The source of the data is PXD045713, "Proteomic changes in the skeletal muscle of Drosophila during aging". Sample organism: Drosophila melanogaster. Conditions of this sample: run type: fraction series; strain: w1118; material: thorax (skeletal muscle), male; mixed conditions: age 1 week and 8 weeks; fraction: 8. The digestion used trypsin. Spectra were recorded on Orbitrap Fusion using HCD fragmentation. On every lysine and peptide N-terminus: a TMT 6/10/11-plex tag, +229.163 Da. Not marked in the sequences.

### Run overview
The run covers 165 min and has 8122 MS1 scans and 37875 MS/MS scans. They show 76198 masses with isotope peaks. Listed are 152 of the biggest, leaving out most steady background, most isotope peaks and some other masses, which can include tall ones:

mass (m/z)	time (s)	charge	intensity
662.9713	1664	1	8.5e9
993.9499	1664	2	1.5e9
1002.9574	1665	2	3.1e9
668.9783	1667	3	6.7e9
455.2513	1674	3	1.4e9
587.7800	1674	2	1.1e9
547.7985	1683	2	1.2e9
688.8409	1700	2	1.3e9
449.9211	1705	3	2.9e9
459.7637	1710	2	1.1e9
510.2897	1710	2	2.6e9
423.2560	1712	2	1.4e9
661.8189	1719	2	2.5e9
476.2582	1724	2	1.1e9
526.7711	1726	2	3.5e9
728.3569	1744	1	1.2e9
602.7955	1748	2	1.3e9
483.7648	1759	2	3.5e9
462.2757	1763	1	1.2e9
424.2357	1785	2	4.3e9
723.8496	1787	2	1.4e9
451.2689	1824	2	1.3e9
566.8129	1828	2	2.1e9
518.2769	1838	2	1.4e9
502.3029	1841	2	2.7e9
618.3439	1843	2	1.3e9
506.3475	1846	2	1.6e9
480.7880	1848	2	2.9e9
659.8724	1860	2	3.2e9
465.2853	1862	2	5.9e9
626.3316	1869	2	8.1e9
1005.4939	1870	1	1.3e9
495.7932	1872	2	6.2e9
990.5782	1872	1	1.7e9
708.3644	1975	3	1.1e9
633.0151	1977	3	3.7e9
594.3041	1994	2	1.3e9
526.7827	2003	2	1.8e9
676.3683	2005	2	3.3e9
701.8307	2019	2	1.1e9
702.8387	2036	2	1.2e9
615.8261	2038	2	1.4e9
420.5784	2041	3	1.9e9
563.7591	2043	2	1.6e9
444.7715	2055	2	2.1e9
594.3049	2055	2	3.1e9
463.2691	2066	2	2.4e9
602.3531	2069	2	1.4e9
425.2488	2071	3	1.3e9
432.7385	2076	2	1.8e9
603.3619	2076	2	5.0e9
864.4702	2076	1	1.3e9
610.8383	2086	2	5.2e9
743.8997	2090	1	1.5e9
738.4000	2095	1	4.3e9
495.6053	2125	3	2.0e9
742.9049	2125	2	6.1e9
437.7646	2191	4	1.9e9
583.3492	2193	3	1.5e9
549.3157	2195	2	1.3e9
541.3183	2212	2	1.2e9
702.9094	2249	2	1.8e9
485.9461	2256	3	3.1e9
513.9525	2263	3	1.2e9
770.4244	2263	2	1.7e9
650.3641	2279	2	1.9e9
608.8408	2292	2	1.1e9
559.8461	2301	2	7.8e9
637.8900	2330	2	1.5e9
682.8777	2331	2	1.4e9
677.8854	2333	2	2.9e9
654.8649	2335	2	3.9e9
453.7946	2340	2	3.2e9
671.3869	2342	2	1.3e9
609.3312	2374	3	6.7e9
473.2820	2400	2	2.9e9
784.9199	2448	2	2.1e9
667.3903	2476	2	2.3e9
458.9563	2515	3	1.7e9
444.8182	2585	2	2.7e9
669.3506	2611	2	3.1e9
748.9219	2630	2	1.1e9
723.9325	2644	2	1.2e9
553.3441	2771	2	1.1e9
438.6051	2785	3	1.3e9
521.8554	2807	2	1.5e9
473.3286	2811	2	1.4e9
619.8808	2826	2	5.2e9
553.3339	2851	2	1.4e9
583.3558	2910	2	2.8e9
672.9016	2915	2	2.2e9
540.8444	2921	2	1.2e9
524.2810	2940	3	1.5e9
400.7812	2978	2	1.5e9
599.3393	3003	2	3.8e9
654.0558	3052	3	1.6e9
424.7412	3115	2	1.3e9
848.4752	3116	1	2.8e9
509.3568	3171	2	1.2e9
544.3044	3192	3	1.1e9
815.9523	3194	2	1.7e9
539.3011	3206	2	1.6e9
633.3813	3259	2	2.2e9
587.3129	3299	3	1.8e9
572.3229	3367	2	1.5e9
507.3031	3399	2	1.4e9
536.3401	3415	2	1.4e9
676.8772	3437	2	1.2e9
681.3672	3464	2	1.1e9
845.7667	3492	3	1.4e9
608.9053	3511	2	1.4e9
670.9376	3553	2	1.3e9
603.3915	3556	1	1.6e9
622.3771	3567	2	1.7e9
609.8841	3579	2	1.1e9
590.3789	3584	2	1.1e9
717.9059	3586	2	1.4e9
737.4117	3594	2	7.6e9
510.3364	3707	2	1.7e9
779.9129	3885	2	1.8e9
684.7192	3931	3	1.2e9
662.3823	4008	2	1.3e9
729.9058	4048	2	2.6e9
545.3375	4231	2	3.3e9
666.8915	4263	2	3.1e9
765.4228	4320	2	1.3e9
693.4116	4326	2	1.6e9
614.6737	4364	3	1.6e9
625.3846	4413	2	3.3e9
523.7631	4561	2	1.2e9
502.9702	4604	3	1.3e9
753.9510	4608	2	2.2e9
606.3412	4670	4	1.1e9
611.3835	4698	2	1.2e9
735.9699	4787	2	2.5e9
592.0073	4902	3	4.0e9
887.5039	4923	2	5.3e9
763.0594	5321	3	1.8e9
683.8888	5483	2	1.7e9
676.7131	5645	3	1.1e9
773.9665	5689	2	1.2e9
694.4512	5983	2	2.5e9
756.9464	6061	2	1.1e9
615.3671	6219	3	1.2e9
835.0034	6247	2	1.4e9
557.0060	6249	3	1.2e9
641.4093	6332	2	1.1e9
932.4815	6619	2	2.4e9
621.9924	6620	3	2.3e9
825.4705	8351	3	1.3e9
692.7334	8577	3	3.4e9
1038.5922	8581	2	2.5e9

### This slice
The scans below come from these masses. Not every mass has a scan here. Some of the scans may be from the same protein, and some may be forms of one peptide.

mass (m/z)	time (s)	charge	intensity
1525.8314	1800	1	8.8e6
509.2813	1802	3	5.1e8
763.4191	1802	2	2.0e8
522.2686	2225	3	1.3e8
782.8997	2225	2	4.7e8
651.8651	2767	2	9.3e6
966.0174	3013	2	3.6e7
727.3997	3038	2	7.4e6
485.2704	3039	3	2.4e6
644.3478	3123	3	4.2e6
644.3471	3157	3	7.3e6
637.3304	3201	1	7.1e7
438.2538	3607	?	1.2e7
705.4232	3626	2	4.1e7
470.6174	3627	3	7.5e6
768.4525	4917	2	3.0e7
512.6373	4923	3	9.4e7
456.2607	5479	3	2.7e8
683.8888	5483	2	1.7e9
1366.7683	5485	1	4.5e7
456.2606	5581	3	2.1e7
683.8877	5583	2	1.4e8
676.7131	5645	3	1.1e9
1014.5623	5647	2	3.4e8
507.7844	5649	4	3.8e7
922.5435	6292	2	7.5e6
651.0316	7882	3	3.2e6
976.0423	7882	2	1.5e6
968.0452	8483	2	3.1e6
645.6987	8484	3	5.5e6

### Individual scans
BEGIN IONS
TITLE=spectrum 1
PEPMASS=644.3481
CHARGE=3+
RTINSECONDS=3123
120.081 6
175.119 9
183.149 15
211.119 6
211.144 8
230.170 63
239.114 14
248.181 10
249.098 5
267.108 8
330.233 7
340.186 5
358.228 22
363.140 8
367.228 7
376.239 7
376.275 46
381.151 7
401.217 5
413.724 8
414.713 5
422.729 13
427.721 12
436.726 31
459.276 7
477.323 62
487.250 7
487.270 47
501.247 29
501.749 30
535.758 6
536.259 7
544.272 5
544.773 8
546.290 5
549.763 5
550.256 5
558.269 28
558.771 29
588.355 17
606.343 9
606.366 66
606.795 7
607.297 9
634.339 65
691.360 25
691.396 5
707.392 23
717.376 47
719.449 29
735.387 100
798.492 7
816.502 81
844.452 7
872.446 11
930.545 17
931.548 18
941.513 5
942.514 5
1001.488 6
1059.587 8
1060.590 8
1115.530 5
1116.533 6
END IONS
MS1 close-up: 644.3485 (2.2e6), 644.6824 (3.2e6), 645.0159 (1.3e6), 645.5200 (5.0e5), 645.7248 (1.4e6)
Rank 1: GAEFTHENPLETK
Posterior probability: 99%
Protein: Sodium/potassium-transporting ATPase subunit alpha (Atpalpha, P13607)
Ions assigned: {"F immonium": 120.081, "PL-CO internal": 183.149, "TH-CO internal": 211.119, "PL internal": 211.144, "intact tag": 230.170, "TH internal": 239.114, "HE-H2O internal": 249.098, "HE internal": 267.108, "a2": 330.233, "PLE internal": 340.186, "b2": 358.228, "HEN-H2O internal": 363.140, "y1": 376.275, "HEN internal": 381.151, "b6-H2O²⁺": 427.721, "b6²⁺": 436.726, "a3": 459.276, "y2": 477.323, "b3": 487.270, "b7²⁺": 501.247, "b7²⁺ 13C": 501.749, "b8²⁺": 558.269, "b8²⁺ 13C": 558.771, "y3-H2O": 588.355, "a4": 606.343, "y3": 606.366, "b9²⁺": 606.795, "b9²⁺ 13C": 607.297, "b4": 634.339, "a5": 707.392, "b5-H2O": 717.376, "y4": 719.449, "b5": 735.387, "y5-H2O": 798.492, "y5": 816.502, "a6": 844.452, "b6": 872.446, "y6": 930.545, "y6 13C": 931.548, "b7": 1001.488, "y7": 1059.587, "y7 13C": 1060.590, "b8": 1115.530, "b8 13C": 1116.533}

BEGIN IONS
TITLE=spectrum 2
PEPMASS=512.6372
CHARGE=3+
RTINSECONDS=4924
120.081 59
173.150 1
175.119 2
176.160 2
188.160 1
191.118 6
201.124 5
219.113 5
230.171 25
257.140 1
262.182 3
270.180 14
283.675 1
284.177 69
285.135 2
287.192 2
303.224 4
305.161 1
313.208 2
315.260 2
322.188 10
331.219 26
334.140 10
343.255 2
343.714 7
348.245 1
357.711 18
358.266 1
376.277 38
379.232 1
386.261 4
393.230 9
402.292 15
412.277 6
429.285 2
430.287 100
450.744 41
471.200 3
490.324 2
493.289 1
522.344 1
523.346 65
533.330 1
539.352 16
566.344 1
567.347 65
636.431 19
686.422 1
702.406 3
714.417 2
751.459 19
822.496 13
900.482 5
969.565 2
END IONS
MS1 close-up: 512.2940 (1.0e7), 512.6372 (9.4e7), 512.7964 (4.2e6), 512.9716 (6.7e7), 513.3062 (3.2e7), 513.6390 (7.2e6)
Rank 1: TVHFADIFK
Posterior probability: 99%
Protein: Probable cytochrome P450 6a20 (Cyp6a20, Q9V773)
Ions assigned: {"F immonium": 120.081, "FA-CO internal": 191.118, "FA internal": 219.113, "intact tag": 230.171, "HF-CO internal": 257.140, "b3²⁺": 284.177, "HF internal": 285.135, "a1": 303.224, "b1": 331.219, "FAD internal": 334.140, "b4²⁺": 357.711, "y1-H2O": 358.266, "y1": 376.277, "b5²⁺": 393.230, "a2": 402.292, "b2-H2O": 412.277, "b2": 430.287, "b6²⁺": 450.744, "HFAD internal": 471.200, "y2": 523.346, "a3": 539.352, "b3": 567.347, "y3": 636.431, "a4": 686.422, "b4": 714.417, "y4": 751.459, "y5": 822.496, "b6": 900.482, "y6": 969.565}

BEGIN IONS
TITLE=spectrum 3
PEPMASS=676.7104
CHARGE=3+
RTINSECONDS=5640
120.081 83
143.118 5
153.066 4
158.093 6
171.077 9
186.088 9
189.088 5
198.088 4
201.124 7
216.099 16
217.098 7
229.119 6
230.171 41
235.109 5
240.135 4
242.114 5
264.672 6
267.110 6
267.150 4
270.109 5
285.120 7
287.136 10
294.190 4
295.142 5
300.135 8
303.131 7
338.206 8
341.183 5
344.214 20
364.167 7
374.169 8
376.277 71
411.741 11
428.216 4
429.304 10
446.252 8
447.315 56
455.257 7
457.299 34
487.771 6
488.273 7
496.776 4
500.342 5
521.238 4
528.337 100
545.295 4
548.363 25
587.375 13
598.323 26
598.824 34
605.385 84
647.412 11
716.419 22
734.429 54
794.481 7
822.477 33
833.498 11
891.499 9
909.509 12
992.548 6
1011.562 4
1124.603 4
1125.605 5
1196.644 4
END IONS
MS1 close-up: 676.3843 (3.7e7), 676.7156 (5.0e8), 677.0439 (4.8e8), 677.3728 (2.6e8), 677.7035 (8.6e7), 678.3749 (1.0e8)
Rank 1: NLAFFSTNAVEGTAK
Posterior probability: 99%
Protein: Sodium/potassium-transporting ATPase subunit alpha (Atpalpha, P13607)
Ions assigned: {"F immonium": 120.081, "NA-CO internal": 158.093, "ST-H2O internal": 171.077, "NA internal": 186.088, "ST internal": 189.088, "TN-H2O internal": 198.088, "VE-CO internal": 201.124, "TN internal": 216.099, "FS-H2O internal": 217.098, "VE internal": 229.119, "intact tag": 230.171, "FS internal": 235.109, "STN-H2O internal": 285.120, "TNA internal": 287.136, "y4-H2O²⁺": 294.190, "STN internal": 303.131, "b1": 344.214, "STNA internal": 374.169, "y1": 376.277, "a2": 429.304, "y2": 447.315, "b2": 457.299, "a3": 500.342, "b3": 528.337, "y3": 548.363, "y4-H2O": 587.375, "y4": 605.385, "y5-H2O": 716.419, "y5": 734.429, "a5": 794.481, "b5": 822.477, "y6": 833.498, "b6-H2O": 891.499, "b6": 909.509, "b7-H2O": 992.548, "b8": 1124.603, "b8 13C": 1125.605}

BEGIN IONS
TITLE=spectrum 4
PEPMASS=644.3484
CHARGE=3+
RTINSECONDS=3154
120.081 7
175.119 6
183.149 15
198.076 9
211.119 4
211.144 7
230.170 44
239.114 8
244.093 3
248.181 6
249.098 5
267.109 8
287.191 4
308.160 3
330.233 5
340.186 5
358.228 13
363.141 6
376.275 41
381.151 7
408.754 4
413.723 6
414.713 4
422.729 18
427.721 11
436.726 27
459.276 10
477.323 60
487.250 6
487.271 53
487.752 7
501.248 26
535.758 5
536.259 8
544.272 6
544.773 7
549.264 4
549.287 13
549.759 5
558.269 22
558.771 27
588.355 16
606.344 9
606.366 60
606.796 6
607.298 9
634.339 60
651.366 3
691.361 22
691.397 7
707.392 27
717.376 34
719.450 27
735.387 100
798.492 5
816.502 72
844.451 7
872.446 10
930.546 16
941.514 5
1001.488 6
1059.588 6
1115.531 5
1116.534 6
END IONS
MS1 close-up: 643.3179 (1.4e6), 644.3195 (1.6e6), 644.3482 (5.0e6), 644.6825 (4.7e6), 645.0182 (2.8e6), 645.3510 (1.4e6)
Same precursor as scan 1. Recurring here: that scan's b9²⁺, y1, y2, y3, y4, y5, y6 and y7.
Rank 1: GAEFTHENPLETK
Posterior probability: 99%
Protein: Sodium/potassium-transporting ATPase subunit alpha (Atpalpha, P13607)
Ions assigned: {"F immonium": 120.081, "PL-CO internal": 183.149, "TH-CO internal": 211.119, "PL internal": 211.144, "intact tag": 230.170, "TH internal": 239.114, "EN internal": 244.093, "HE-H2O internal": 249.098, "HE internal": 267.109, "b1": 287.191, "a2": 330.233, "PLE internal": 340.186, "b2": 358.228, "HEN-H2O internal": 363.141, "y1": 376.275, "HEN internal": 381.151, "y5²⁺": 408.754, "b6-H2O²⁺": 427.721, "b6²⁺": 436.726, "a3": 459.276, "y2": 477.323, "b3": 487.271, "b7²⁺": 501.248, "b8-H2O²⁺": 549.264, "b8-NH3²⁺": 549.759, "b8²⁺": 558.269, "b8²⁺ 13C": 558.771, "y3-H2O": 588.355, "a4": 606.344, "y3": 606.366, "b9²⁺": 606.796, "b9²⁺ 13C": 607.298, "b4": 634.339, "a5": 707.392, "b5-H2O": 717.376, "y4": 719.450, "b5": 735.387, "y5-H2O": 798.492, "y5": 816.502, "a6": 844.451, "b6": 872.446, "y6": 930.546, "b7": 1001.488, "y7": 1059.588, "b8": 1115.531, "b8 13C": 1116.534}

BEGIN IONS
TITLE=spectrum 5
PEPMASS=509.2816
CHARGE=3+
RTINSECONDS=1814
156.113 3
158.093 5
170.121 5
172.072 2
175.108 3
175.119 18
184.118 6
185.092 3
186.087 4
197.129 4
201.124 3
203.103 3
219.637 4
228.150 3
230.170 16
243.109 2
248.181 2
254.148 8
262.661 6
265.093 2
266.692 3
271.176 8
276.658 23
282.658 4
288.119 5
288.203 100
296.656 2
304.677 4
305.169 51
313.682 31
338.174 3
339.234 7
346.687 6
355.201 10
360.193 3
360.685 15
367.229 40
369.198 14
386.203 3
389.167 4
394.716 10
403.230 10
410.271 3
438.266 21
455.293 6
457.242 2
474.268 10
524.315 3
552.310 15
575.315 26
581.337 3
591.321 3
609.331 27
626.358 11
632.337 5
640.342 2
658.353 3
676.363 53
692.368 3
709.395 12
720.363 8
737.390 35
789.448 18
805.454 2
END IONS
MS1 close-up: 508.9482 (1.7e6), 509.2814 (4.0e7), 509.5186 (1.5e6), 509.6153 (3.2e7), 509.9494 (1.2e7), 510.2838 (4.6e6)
Rank 1: HANGQITTADLR
Posterior probability: 99%
Protein: Succinate dehydrogenase [ubiquinone] flavoprotein subunit, mitochondrial (SdhA, Q94523)
Ions assigned: {"y1-NH3": 158.093, "NG internal": 172.072, "TT-CO internal": 175.108, "y1": 175.119, "b1²⁺": 184.118, "TT-H2O internal": 185.092, "AN internal": 186.087, "TT internal": 203.103, "b2²⁺": 219.637, "intact tag": 230.170, "ANG internal": 243.109, "y2-NH3": 271.176, "b3²⁺": 276.658, "TAD internal": 288.119, "y2": 288.203, "b4-NH3²⁺": 296.656, "b4²⁺": 305.169, "a1": 339.234, "b5-H2O²⁺": 360.193, "b5-NH3²⁺": 360.685, "b1": 367.229, "b5²⁺": 369.198, "y3-NH3": 386.203, "TTAD internal": 389.167, "y3": 403.230, "a2": 410.271, "b2": 438.266, "y4-NH3": 457.242, "y4": 474.268, "a3": 524.315, "b3": 552.310, "y5": 575.315, "a4": 581.337, "b4-H2O": 591.321, "b4": 609.331, "y6-H2O": 658.353, "y6": 676.363, "a5": 709.395, "b5-NH3": 720.363, "b5": 737.390, "y7": 789.448}

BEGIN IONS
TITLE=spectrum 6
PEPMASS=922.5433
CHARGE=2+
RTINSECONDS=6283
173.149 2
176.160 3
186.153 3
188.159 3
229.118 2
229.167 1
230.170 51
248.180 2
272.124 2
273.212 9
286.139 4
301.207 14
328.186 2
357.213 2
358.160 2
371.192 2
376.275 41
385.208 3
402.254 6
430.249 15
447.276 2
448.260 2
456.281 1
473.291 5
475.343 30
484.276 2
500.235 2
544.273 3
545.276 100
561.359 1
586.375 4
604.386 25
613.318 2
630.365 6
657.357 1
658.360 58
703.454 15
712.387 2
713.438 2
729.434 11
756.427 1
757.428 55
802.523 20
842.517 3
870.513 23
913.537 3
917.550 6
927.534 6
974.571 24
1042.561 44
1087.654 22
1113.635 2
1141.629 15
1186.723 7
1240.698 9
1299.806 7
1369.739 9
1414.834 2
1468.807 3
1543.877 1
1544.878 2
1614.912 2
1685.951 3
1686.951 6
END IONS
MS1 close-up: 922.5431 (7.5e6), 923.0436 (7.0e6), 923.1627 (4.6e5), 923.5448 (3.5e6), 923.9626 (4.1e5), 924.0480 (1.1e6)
Rank 1: AEDLVLGDVVEVK
Posterior probability: 99%
Protein: Sodium/potassium-transporting ATPase subunit alpha (Atpalpha, P13607)
Ions assigned: {"DL internal": 229.118, "intact tag": 230.170, "GDV internal": 272.124, "a1": 273.212, "LGD internal": 286.139, "b1": 301.207, "DLV internal": 328.186, "EDL internal": 358.160, "GDVV internal": 371.192, "y1": 376.275, "VLGD internal": 385.208, "a2": 402.254, "b2": 430.249, "y2": 475.343, "b3": 545.276, "y3-H2O": 586.375, "y3": 604.386, "a4": 630.365, "b4": 658.360, "y4": 703.454, "a5": 729.434, "b5": 757.428, "y5": 802.523, "a6": 842.517, "b6": 870.513, "prec-H2O²⁺": 913.537, "y6": 917.550, "b7": 927.534, "y7": 974.571, "b8": 1042.561, "y8": 1087.654, "a9": 1113.635, "b9": 1141.629, "y9": 1186.723, "b10": 1240.698, "y10": 1299.806, "b11": 1369.739, "y11": 1414.834, "b12": 1468.807, "y12": 1543.877, "y12 13C": 1544.878}

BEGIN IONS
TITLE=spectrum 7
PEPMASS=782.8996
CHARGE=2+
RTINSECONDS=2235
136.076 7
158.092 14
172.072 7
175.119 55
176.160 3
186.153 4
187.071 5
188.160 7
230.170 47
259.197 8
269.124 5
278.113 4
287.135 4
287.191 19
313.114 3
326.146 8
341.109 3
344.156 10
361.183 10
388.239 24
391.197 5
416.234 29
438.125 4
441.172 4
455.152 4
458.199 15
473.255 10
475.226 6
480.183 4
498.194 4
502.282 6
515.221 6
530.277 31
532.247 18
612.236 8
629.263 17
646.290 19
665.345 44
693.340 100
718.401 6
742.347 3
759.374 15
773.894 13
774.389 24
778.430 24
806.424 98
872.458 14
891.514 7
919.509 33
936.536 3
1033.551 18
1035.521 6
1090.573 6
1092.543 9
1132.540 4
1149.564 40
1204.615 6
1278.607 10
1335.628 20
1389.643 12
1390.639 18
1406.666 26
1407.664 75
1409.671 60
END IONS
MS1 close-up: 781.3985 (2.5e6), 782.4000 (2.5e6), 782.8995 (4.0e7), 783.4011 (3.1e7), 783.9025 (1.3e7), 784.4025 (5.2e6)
Rank 1: GEGGYLINGNGER
Posterior probability: 99%
Protein: Succinate dehydrogenase [ubiquinone] flavoprotein subunit, mitochondrial (SdhA, Q94523)
Ions assigned: {"Y immonium": 136.076, "y1-NH3": 158.092, "NG internal": 172.072, "y1": 175.119, "EG internal": 187.071, "intact tag": 230.170, "a1": 259.197, "GGY internal": 278.113, "y2-NH3": 287.135, "b1": 287.191, "y3-NH3": 344.156, "y3": 361.183, "a2": 388.239, "GGYL internal": 391.197, "b2": 416.234, "y4-NH3": 458.199, "b3": 473.255, "y4": 475.226, "a4": 502.282, "y5-NH3": 515.221, "b4": 530.277, "y5": 532.247, "y6-NH3": 629.263, "y6": 646.290, "a5": 665.345, "b5": 693.340, "y7-NH3": 742.347, "y7": 759.374, "prec-H2O²⁺": 773.894, "prec-NH3²⁺": 774.389, "a6": 778.430, "b6": 806.424, "y8": 872.458, "a7": 891.514, "b7": 919.509, "b8": 1033.551, "y9": 1035.521, "b9": 1090.573, "y10": 1092.543, "y11-NH3": 1132.540, "y11": 1149.564, "b10": 1204.615, "y12": 1278.607}

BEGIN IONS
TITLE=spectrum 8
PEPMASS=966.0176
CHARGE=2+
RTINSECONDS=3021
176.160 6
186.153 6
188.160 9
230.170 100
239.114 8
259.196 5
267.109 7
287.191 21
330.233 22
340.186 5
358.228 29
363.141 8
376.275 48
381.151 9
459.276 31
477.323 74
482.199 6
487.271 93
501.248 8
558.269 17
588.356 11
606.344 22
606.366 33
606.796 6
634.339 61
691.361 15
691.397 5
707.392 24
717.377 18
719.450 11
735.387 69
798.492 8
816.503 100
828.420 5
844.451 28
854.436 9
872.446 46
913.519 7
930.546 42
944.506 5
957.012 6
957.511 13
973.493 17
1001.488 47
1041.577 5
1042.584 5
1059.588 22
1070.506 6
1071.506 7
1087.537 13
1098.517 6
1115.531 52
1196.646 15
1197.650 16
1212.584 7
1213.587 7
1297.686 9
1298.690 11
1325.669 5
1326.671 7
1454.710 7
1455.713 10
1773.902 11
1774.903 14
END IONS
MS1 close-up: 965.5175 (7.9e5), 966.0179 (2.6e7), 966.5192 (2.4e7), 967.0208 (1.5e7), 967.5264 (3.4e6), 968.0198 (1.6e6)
The same neutral mass as scan 1, at another charge, but 2 min earlier. Shared peaks include that scan's b9²⁺, y1, y2, y3, y4, y5, y6 and y7.
Rank 1: GAEFTHENPLETK
Posterior probability: 99%
Protein: Sodium/potassium-transporting ATPase subunit alpha (Atpalpha, P13607)
Ions assigned: {"intact tag": 230.170, "TH internal": 239.114, "a1": 259.196, "HE internal": 267.109, "b1": 287.191, "a2": 330.233, "PLE internal": 340.186, "b2": 358.228, "HEN-H2O internal": 363.141, "y1": 376.275, "HEN internal": 381.151, "a3": 459.276, "y2": 477.323, "THEN internal": 482.199, "b3": 487.271, "b7²⁺": 501.248, "b8²⁺": 558.269, "y3-H2O": 588.356, "a4": 606.344, "y3": 606.366, "b9²⁺": 606.796, "b4": 634.339, "a5": 707.392, "b5-H2O": 717.377, "y4": 719.450, "b5": 735.387, "y5-H2O": 798.492, "y5": 816.503, "a6": 844.451, "b6-H2O": 854.436, "b6": 872.446, "y6-NH3": 913.519, "y6": 930.546, "prec-H2O²⁺": 957.012, "prec-NH3²⁺": 957.511, "a7": 973.493, "b7": 1001.488, "y7-H2O": 1041.577, "y7-H2O 13C": 1042.584, "y7": 1059.588, "a8": 1087.537, "b8": 1115.531, "y8": 1196.646, "y8 13C": 1197.650, "b9": 1212.584, "b9 13C": 1213.587, "y9": 1297.686, "y9 13C": 1298.690, "b10": 1325.669, "b10 13C": 1326.671, "b11": 1454.710, "b11 13C": 1455.713}

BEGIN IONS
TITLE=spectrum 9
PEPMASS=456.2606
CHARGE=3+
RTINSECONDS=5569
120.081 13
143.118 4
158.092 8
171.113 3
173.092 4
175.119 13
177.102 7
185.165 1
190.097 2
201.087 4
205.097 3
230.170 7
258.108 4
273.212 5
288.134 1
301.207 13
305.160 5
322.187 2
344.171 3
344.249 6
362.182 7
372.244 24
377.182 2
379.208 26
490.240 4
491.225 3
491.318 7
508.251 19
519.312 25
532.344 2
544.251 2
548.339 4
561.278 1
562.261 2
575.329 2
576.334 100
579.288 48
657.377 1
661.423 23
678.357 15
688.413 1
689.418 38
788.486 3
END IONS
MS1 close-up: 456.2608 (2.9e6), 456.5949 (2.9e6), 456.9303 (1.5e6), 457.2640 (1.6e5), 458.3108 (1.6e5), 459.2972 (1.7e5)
Rank 1: AAFGLVAEGFR
Posterior probability: 99%
Protein: Succinate dehydrogenase [ubiquinone] flavoprotein subunit, mitochondrial (SdhA, Q94523)
Ions assigned: {"F immonium": 120.081, "GL-CO internal": 143.118, "y1-NH3": 158.092, "GL internal": 171.113, "AE-CO internal": 173.092, "y1": 175.119, "FG-CO internal": 177.102, "AE internal": 201.087, "FG internal": 205.097, "intact tag": 230.170, "AEG internal": 258.108, "a1": 273.212, "b1": 301.207, "y2-NH3": 305.160, "y2": 322.187, "a2": 344.249, "y3-NH3": 362.182, "b2": 372.244, "y3": 379.208, "y4-H2O": 490.240, "y4-NH3": 491.225, "a3": 491.318, "y4": 508.251, "b3": 519.312, "a4": 548.339, "y5-H2O": 561.278, "y5-NH3": 562.261, "b4": 576.334, "y5": 579.288, "a5": 661.423, "y6": 678.357, "b5": 689.418, "b6": 788.486}

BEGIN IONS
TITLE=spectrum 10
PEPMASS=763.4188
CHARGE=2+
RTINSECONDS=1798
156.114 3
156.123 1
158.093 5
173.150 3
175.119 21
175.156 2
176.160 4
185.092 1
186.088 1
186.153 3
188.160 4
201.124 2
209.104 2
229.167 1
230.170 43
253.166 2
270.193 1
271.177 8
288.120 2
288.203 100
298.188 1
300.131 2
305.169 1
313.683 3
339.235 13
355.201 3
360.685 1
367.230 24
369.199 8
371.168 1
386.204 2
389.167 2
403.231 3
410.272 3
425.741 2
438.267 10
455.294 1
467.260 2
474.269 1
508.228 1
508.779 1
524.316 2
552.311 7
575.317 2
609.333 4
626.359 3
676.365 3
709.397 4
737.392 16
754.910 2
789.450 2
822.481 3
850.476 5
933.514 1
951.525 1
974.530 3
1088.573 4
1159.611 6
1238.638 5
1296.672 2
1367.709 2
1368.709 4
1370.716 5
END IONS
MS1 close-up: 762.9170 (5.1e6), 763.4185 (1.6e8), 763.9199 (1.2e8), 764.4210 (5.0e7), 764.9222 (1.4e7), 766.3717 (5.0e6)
Same neutral mass as scan 5, in a different charge state and at about the same time. The peaks in common include that scan's b5, y1, y2, y3, y4, y5, y6 and y7.
Rank 1: HANGQITTADLR
Posterior probability: 99%
Protein: Succinate dehydrogenase [ubiquinone] flavoprotein subunit, mitochondrial (SdhA, Q94523)
Ions assigned: {"y1-NH3": 158.093, "y1": 175.119, "AN internal": 186.088, "intact tag": 230.170, "y2-H2O": 270.193, "y2-NH3": 271.177, "TAD internal": 288.120, "y2": 288.203, "NGQ internal": 300.131, "a1": 339.235, "b1": 367.230, "ANGQ internal": 371.168, "y3-NH3": 386.204, "TTAD internal": 389.167, "y3": 403.231, "a2": 410.272, "b6²⁺": 425.741, "b2": 438.267, "b7-H2O²⁺": 467.260, "y4": 474.269, "a3": 524.316, "b3": 552.311, "y5": 575.317, "b4": 609.333, "y6": 676.365, "a5": 709.397, "b5": 737.392, "prec-NH3²⁺": 754.910, "y7": 789.450, "a6": 822.481, "b6": 850.476, "b7-H2O": 933.514, "b7": 951.525, "y9": 974.530, "y10": 1088.573, "y11": 1159.611, "b10": 1238.638}

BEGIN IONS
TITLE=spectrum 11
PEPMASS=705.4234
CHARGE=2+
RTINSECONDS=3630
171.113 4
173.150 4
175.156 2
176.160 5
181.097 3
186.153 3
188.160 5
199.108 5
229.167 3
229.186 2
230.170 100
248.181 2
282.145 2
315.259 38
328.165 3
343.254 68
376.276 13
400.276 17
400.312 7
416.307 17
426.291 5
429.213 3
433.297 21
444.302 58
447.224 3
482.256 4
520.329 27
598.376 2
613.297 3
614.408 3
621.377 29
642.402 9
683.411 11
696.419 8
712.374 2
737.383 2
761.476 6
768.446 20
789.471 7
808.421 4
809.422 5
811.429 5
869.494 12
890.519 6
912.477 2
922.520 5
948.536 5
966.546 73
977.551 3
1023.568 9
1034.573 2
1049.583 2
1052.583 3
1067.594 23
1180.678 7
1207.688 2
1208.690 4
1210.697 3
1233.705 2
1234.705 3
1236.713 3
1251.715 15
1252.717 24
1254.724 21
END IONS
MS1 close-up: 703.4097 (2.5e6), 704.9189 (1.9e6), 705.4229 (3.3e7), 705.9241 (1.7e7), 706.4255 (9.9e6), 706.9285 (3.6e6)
Rank 1: LTPTFTSGK
Posterior probability: 99%
Protein: Probable cytochrome P450 6a20 (Cyp6a20, Q9V773) (or a close relative)
Ions assigned: {"TP-CO internal": 171.113, "TP-H2O internal": 181.097, "TP internal": 199.108, "intact tag": 230.170, "a1": 315.259, "b1": 343.254, "y1": 376.276, "a2": 416.307, "b2-H2O": 426.291, "y2": 433.297, "b2": 444.302, "TPTF internal": 447.224, "y3": 520.329, "a4": 614.408, "y4": 621.377, "b4": 642.402, "prec-H2O²⁺": 696.419, "a5": 761.476, "y5": 768.446, "b5": 789.471, "y6": 869.494, "b6": 890.519, "y7-H2O": 948.536, "y7": 966.546, "b7": 977.551, "b8": 1034.573, "y8-H2O": 1049.583, "y8": 1067.594}

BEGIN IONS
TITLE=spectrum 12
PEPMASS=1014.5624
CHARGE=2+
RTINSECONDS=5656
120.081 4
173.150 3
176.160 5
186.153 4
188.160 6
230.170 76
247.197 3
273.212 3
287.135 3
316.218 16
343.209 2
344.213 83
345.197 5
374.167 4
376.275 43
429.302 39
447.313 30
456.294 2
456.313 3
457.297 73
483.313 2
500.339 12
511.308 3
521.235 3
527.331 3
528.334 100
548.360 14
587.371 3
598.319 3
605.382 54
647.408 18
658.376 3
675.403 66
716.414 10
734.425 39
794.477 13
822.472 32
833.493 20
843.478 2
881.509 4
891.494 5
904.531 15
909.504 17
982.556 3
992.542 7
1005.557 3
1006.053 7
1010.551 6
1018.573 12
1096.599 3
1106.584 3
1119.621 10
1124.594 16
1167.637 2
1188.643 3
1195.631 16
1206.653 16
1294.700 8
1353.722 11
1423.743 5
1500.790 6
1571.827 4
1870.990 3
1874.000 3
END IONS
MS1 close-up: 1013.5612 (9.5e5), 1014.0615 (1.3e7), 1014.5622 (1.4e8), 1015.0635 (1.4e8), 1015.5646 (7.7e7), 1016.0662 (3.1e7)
Same neutral mass as scan 3, in a different charge state and at about the same time. Recurring here: that scan's b6, b8, y1, y2, y3, y4, y5 and y6.
Rank 1: NLAFFSTNAVEGTAK
Posterior probability: 99%
Protein: Sodium/potassium-transporting ATPase subunit alpha (Atpalpha, P13607)
Ions assigned: {"F immonium": 120.081, "intact tag": 230.170, "TNA internal": 287.135, "a1": 316.218, "b1": 344.213, "STNA internal": 374.167, "y1": 376.275, "a2": 429.302, "y2": 447.313, "b2": 457.297, "a3": 500.339, "b3-NH3": 511.308, "b3": 528.334, "y3": 548.360, "y4-H2O": 587.371, "y4": 605.382, "a4": 647.408, "b4-NH3": 658.376, "b4": 675.403, "y5-H2O": 716.414, "y5": 734.425, "a5": 794.477, "b5": 822.472, "y6": 833.493, "a6": 881.509, "b6-H2O": 891.494, "y7": 904.531, "b6": 909.504, "a7": 982.556, "b7-H2O": 992.542, "prec-H2O²⁺": 1005.557, "prec-NH3²⁺": 1006.053, "b7": 1010.551, "y8": 1018.573, "a8": 1096.599, "b8-H2O": 1106.584, "y9": 1119.621, "b8": 1124.594, "a9": 1167.637, "y10-H2O": 1188.643, "b9": 1195.631, "y10": 1206.653, "b10": 1294.700, "y11": 1353.722, "b11": 1423.743, "y12": 1500.790, "y13": 1571.827}

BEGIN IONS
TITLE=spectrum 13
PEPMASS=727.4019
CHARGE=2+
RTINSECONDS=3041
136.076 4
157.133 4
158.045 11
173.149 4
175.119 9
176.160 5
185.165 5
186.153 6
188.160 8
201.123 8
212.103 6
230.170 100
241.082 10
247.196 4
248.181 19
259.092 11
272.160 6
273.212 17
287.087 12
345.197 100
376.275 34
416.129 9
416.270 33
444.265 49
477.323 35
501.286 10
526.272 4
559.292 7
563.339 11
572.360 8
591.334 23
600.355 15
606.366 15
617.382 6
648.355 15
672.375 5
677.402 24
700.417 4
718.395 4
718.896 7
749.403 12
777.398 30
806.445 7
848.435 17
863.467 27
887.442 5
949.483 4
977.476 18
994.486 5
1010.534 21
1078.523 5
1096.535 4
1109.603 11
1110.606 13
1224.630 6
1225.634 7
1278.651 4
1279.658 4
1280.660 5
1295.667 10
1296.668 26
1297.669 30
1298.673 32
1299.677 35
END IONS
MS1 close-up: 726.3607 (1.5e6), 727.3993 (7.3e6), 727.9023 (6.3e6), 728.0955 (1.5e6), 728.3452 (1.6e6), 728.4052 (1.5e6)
Rank 1: DVFGEAETK
Posterior probability: 99%
Protein: HECT and RLD domain containing E3 ubiquitin ligase 4, isoform C (Herc4, E8NHA2)
Ions assigned: {"intact tag": 230.170, "b1": 345.197, "y1": 376.275, "a2": 416.270, "b2": 444.265, "y2": 477.323, "a3": 563.339, "b3": 591.334, "y3": 606.366, "b4": 648.355, "y4": 677.402, "prec-H2O²⁺": 718.395, "a5": 749.403, "b5": 777.398, "y5": 806.445, "b6": 848.435, "y6": 863.467, "a7": 949.483, "b7": 977.476, "y7": 1010.534, "b8": 1078.523, "y8": 1109.603, "y8 13C": 1110.606}

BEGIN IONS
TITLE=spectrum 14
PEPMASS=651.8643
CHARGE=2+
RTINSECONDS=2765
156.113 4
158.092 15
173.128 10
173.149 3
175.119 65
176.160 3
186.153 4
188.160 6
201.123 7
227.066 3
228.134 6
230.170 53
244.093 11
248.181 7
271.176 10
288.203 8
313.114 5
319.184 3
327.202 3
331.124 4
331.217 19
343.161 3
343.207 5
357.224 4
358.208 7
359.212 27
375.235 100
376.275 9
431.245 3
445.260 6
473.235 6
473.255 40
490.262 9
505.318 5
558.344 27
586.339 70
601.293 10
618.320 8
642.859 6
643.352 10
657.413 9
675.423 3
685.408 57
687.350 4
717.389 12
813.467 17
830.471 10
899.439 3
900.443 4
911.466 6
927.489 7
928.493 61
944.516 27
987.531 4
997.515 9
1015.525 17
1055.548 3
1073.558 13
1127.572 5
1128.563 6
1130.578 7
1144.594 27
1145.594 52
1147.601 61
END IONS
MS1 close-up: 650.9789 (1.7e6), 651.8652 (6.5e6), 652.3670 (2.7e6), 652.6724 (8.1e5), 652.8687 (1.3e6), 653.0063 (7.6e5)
Rank 1: ENLVQDSLR
Posterior probability: 99%
Protein: HECT and RLD domain containing E3 ubiquitin ligase 4, isoform C (Herc4, E8NHA2)
Ions assigned: {"y1-NH3": 158.092, "SL-CO internal": 173.128, "y1": 175.119, "SL internal": 201.123, "NL internal": 228.134, "intact tag": 230.170, "QD internal": 244.093, "y2-NH3": 271.176, "y2": 288.203, "QDS-H2O internal": 313.114, "NLV internal": 327.202, "QDS internal": 331.124, "a1": 331.217, "VQD internal": 343.161, "y3-H2O": 357.224, "y3-NH3": 358.208, "b1": 359.212, "y3": 375.235, "a2": 445.260, "y4-NH3": 473.235, "b2": 473.255, "y4": 490.262, "a3": 558.344, "b3": 586.339, "y5-NH3": 601.293, "y5": 618.320, "prec-H2O²⁺": 642.859, "prec-NH3²⁺": 643.352, "a4": 657.413, "b4": 685.408, "y6": 717.389, "b5": 813.467, "y7": 830.471, "b6-NH3": 911.466, "y8-NH3": 927.489, "b6": 928.493, "y8": 944.516, "a7": 987.531, "b7-H2O": 997.515, "b7": 1015.525}

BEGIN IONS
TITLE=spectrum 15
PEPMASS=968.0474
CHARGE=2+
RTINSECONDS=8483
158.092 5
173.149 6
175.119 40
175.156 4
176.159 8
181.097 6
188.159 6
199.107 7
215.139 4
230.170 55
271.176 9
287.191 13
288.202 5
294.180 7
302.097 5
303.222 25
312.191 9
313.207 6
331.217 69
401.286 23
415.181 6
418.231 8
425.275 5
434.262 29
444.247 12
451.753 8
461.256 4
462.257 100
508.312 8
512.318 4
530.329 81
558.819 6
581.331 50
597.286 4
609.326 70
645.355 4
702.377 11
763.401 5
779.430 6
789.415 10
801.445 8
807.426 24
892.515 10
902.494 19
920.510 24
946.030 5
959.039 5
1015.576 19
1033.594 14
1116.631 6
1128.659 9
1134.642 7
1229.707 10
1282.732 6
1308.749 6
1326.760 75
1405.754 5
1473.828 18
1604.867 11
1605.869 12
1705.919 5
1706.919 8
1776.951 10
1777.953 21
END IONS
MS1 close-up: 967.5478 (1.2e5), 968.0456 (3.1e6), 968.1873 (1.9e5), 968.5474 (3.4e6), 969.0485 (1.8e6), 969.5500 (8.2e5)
Rank 1: TMFPTILTVGDELIR
Posterior probability: 99%
Protein: Probable cytochrome P450 6a20 (Cyp6a20, Q9V773)
Ions assigned: {"y1-NH3": 158.092, "y1": 175.119, "PT-H2O internal": 181.097, "PT internal": 199.107, "TI internal": 215.139, "intact tag": 230.170, "y2-NH3": 271.176, "y2": 288.202, "PTI-H2O internal": 294.180, "GDE internal": 302.097, "a1": 303.222, "PTI internal": 312.191, "b1": 331.217, "y3": 401.286, "GDEL internal": 415.181, "PTIL internal": 425.275, "a2": 434.262, "b2-H2O": 444.247, "y8²⁺": 451.753, "b2": 462.257, "y4-H2O": 512.318, "y4": 530.329, "a3": 581.331, "b3": 609.326, "y5": 645.355, "y6": 702.377, "a5": 779.430, "b5-H2O": 789.415, "y7": 801.445, "b5": 807.426, "a6": 892.515, "y8": 902.494, "b6": 920.510, "prec-H2O²⁺": 959.039, "y9": 1015.576, "b7": 1033.594, "b8-H2O": 1116.631, "y10": 1128.659, "b8": 1134.642, "y11": 1229.707, "y12-H2O": 1308.749, "y12": 1326.760, "b11": 1405.754, "y13": 1473.828, "y14": 1604.867, "y14 13C": 1605.869}

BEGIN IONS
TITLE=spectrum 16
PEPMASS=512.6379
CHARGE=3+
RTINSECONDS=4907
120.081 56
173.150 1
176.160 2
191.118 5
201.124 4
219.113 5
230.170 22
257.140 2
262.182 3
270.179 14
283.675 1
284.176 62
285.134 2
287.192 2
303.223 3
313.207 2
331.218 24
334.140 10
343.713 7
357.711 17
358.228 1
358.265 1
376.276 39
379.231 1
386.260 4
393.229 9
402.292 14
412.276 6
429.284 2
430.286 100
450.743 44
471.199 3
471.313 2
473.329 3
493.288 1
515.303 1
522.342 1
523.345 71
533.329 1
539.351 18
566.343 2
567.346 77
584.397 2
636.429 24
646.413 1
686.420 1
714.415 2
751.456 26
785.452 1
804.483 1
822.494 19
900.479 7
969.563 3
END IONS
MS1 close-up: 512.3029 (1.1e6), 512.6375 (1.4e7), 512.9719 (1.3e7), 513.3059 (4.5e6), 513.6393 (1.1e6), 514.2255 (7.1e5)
Same precursor as scan 2 and at about the same time. The peaks in common include scan 2's b6, b6²⁺, y1, y2, y3, y4, y5 and y6.
Rank 1: TVHFADIFK
Posterior probability: 99%
Protein: Probable cytochrome P450 6a20 (Cyp6a20, Q9V773)
Ions assigned: {"F immonium": 120.081, "FA-CO internal": 191.118, "FA internal": 219.113, "intact tag": 230.170, "HF-CO internal": 257.140, "b3²⁺": 284.176, "HF internal": 285.134, "a1": 303.223, "b1": 331.218, "FAD internal": 334.140, "b4²⁺": 357.711, "y1-H2O": 358.265, "y1": 376.276, "b5²⁺": 393.229, "a2": 402.292, "b2-H2O": 412.276, "b2": 430.286, "b6²⁺": 450.743, "HFAD internal": 471.199, "y2": 523.345, "a3": 539.351, "b3": 567.346, "y3": 636.429, "a4": 686.420, "b4": 714.415, "y4": 751.456, "b5": 785.452, "y5-H2O": 804.483, "y5": 822.494, "b6": 900.479, "y6": 969.563}

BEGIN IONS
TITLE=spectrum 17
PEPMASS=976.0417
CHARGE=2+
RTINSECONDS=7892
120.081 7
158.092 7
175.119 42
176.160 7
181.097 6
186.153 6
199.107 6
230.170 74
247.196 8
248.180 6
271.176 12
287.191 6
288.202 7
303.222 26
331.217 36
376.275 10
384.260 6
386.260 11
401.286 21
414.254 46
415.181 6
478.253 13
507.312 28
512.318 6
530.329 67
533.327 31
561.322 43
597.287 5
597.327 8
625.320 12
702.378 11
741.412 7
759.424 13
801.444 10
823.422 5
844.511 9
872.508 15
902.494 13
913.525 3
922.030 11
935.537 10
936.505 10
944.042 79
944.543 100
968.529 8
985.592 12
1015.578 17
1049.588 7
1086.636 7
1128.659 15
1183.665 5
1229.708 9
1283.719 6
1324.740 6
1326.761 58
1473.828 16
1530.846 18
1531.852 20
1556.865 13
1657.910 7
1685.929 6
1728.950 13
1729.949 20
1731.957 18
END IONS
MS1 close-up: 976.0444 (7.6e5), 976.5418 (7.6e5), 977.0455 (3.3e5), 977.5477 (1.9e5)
Compared with scan 15, this peptide measures about 15.99 Da heavier. Recurring here: scan 15's y6, y7, y8, y9, y10, y11, y12 and y13. Shifted by that mass: that scan's b2 to 478.253, b3 to 625.320, b5 to 823.422, b6 to 936.505, b7 to 1049.588.
Rank 1: TM(ox)FPTILTVGDELIR
Posterior probability: 99%
Protein: Probable cytochrome P450 6a20 (Cyp6a20, Q9V773)
Ions assigned: {"F immonium": 120.081, "y1-NH3": 158.092, "y1": 175.119, "intact tag": 230.170, "y2-NH3": 271.176, "y2": 288.202, "a1": 303.222, "b1": 331.217, "y3-NH3": 384.260, "y3": 401.286, "b2-CH4SO": 414.254, "GDEL internal": 415.181, "b2": 478.253, "y4-H2O": 512.318, "y4": 530.329, "b3-CH4SO": 561.322, "a3": 597.327, "b3": 625.320, "y6": 702.378, "b5-CH4SO": 759.424, "y7": 801.444, "b5": 823.422, "b6-CH4SO": 872.508, "y8": 902.494, "b6": 936.505, "prec-CH4SO²⁺": 944.042, "prec-CH4SO²⁺ 13C": 944.543, "b7-CH4SO": 985.592, "y9": 1015.578, "b7": 1049.588, "b8-CH4SO": 1086.636, "y10": 1128.659, "y11": 1229.708, "y12": 1326.761, "y13": 1473.828, "y14-CH4SO": 1556.865}

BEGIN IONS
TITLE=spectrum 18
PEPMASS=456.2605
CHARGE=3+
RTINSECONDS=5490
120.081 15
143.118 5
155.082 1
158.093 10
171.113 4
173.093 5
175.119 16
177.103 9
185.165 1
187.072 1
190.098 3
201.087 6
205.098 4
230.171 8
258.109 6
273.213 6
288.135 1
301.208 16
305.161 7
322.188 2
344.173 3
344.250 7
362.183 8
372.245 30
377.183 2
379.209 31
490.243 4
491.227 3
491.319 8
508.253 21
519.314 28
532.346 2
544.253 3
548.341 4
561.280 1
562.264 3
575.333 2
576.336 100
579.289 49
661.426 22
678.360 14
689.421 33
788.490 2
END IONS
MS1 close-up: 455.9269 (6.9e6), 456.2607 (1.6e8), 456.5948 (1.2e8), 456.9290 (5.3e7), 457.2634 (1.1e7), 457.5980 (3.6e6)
Same precursor as scan 9. Shared peaks include that scan's b5, b6, y1, y2, y3, y4, y5 and y6.
Rank 1: AAFGLVAEGFR
Posterior probability: 99%
Protein: Succinate dehydrogenase [ubiquinone] flavoprotein subunit, mitochondrial (SdhA, Q94523)
Ions assigned: {"F immonium": 120.081, "GL-CO internal": 143.118, "y1-NH3": 158.093, "GL internal": 171.113, "AE-CO internal": 173.093, "y1": 175.119, "FG-CO internal": 177.103, "EG internal": 187.072, "AE internal": 201.087, "FG internal": 205.098, "intact tag": 230.171, "AEG internal": 258.109, "a1": 273.213, "b1": 301.208, "y2-NH3": 305.161, "y2": 322.188, "a2": 344.250, "y3-NH3": 362.183, "b2": 372.245, "y3": 379.209, "y4-H2O": 490.243, "y4-NH3": 491.227, "a3": 491.319, "y4": 508.253, "b3": 519.314, "a4": 548.341, "y5-H2O": 561.280, "y5-NH3": 562.264, "b4": 576.336, "y5": 579.289, "a5": 661.426, "y6": 678.360, "b5": 689.421, "b6": 788.490}

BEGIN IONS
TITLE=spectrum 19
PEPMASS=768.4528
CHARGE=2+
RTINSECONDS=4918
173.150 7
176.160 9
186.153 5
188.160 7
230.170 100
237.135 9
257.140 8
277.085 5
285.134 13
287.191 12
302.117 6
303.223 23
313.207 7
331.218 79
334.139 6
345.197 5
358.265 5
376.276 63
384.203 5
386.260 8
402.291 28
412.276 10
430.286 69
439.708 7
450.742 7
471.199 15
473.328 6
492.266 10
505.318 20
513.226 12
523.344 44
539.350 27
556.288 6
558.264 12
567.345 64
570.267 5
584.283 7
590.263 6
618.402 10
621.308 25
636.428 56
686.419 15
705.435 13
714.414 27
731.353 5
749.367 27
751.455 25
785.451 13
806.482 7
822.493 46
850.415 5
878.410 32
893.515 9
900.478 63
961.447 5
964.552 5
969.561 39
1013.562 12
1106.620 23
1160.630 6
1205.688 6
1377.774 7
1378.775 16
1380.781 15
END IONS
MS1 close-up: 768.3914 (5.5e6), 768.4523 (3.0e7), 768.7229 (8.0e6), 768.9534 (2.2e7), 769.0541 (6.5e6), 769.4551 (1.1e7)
Same neutral mass as scan 16, in a different charge state and at about the same time. Recurring here: scan 16's b6, b6²⁺, y1, y2, y3, y4, y5 and y6.
Rank 1: TVHFADIFK
Posterior probability: 99%
Protein: Probable cytochrome P450 6a20 (Cyp6a20, Q9V773)
Ions assigned: {"intact tag": 230.170, "VH internal": 237.135, "HF-CO internal": 257.140, "HF internal": 285.134, "a1": 303.223, "b1": 331.218, "FAD internal": 334.139, "y1-H2O": 358.265, "y1": 376.276, "VHF internal": 384.203, "a2": 402.291, "b2-H2O": 412.276, "b2": 430.286, "b6²⁺": 450.742, "HFAD internal": 471.199, "y2": 523.344, "a3": 539.350, "b3": 567.345, "y3": 636.428, "a4": 686.419, "b4": 714.414, "y4": 751.455, "b5": 785.451, "y5": 822.493, "b6": 900.478, "y6": 969.561, "b7": 1013.562, "y7": 1106.620, "b8": 1160.630, "y8": 1205.688}

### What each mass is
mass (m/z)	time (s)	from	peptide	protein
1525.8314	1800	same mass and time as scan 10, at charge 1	HANGQITTADLR	SdhA
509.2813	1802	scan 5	HANGQITTADLR	SdhA
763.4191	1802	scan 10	HANGQITTADLR	SdhA
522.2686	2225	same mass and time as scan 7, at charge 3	GEGGYLINGNGER	SdhA
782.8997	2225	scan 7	GEGGYLINGNGER	SdhA
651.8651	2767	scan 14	ENLVQDSLR	Herc4
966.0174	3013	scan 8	GAEFTHENPLETK	Atpalpha
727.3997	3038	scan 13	DVFGEAETK	Herc4
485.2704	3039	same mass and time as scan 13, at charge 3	DVFGEAETK	Herc4
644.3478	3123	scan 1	GAEFTHENPLETK	Atpalpha
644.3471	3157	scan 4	GAEFTHENPLETK	Atpalpha
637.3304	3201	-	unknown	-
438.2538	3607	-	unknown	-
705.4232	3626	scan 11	LTPTFTSGK	Cyp6a20 (or a close relative)
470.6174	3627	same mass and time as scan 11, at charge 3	LTPTFTSGK	Cyp6a20 (or a close relative)
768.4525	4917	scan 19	TVHFADIFK	Cyp6a20
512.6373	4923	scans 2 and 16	TVHFADIFK	Cyp6a20
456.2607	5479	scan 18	AAFGLVAEGFR	SdhA
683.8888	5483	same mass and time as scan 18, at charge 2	AAFGLVAEGFR	SdhA
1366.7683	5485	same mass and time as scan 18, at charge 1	AAFGLVAEGFR	SdhA
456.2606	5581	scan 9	AAFGLVAEGFR	SdhA
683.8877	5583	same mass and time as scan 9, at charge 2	AAFGLVAEGFR	SdhA
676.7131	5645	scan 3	NLAFFSTNAVEGTAK	Atpalpha
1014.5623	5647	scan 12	NLAFFSTNAVEGTAK	Atpalpha
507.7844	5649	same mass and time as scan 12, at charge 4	NLAFFSTNAVEGTAK	Atpalpha
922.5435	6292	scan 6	AEDLVLGDVVEVK	Atpalpha
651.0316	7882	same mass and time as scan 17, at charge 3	TM(ox)FPTILTVGDELIR	Cyp6a20
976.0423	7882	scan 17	TM(ox)FPTILTVGDELIR	Cyp6a20
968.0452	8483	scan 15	TMFPTILTVGDELIR	Cyp6a20
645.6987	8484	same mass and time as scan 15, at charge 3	TMFPTILTVGDELIR	Cyp6a20

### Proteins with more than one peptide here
- Scans 1, 3, 4, 6, 8 and 12: 3 peptides of Sodium/potassium-transporting ATPase subunit alpha (Atpalpha, P13607). These scans cover residues 200-212 and 246-273 of its 1041 residues.
- Scans 2, 11, 15, 16, 17 and 19: 3 peptides of Probable cytochrome P450 6a20 (Cyp6a20, Q9V773). These scans cover residues 49-57, 134-142 and 145-159 of its 501 residues. 1 of the peptides could also come from a close relative.
- Scans 5, 7, 9, 10 and 18: 3 peptides of Succinate dehydrogenase [ubiquinone] flavoprotein subunit, mitochondrial (SdhA, Q94523). These scans cover residues 73-83, 310-322 and 499-510 of its 661 residues.
- Scans 13 and 14: 2 peptides of HECT and RLD domain containing E3 ubiquitin ligase 4, isoform C (Herc4, E8NHA2). These scans cover residues 722-730 and 875-883 of its 1062 residues.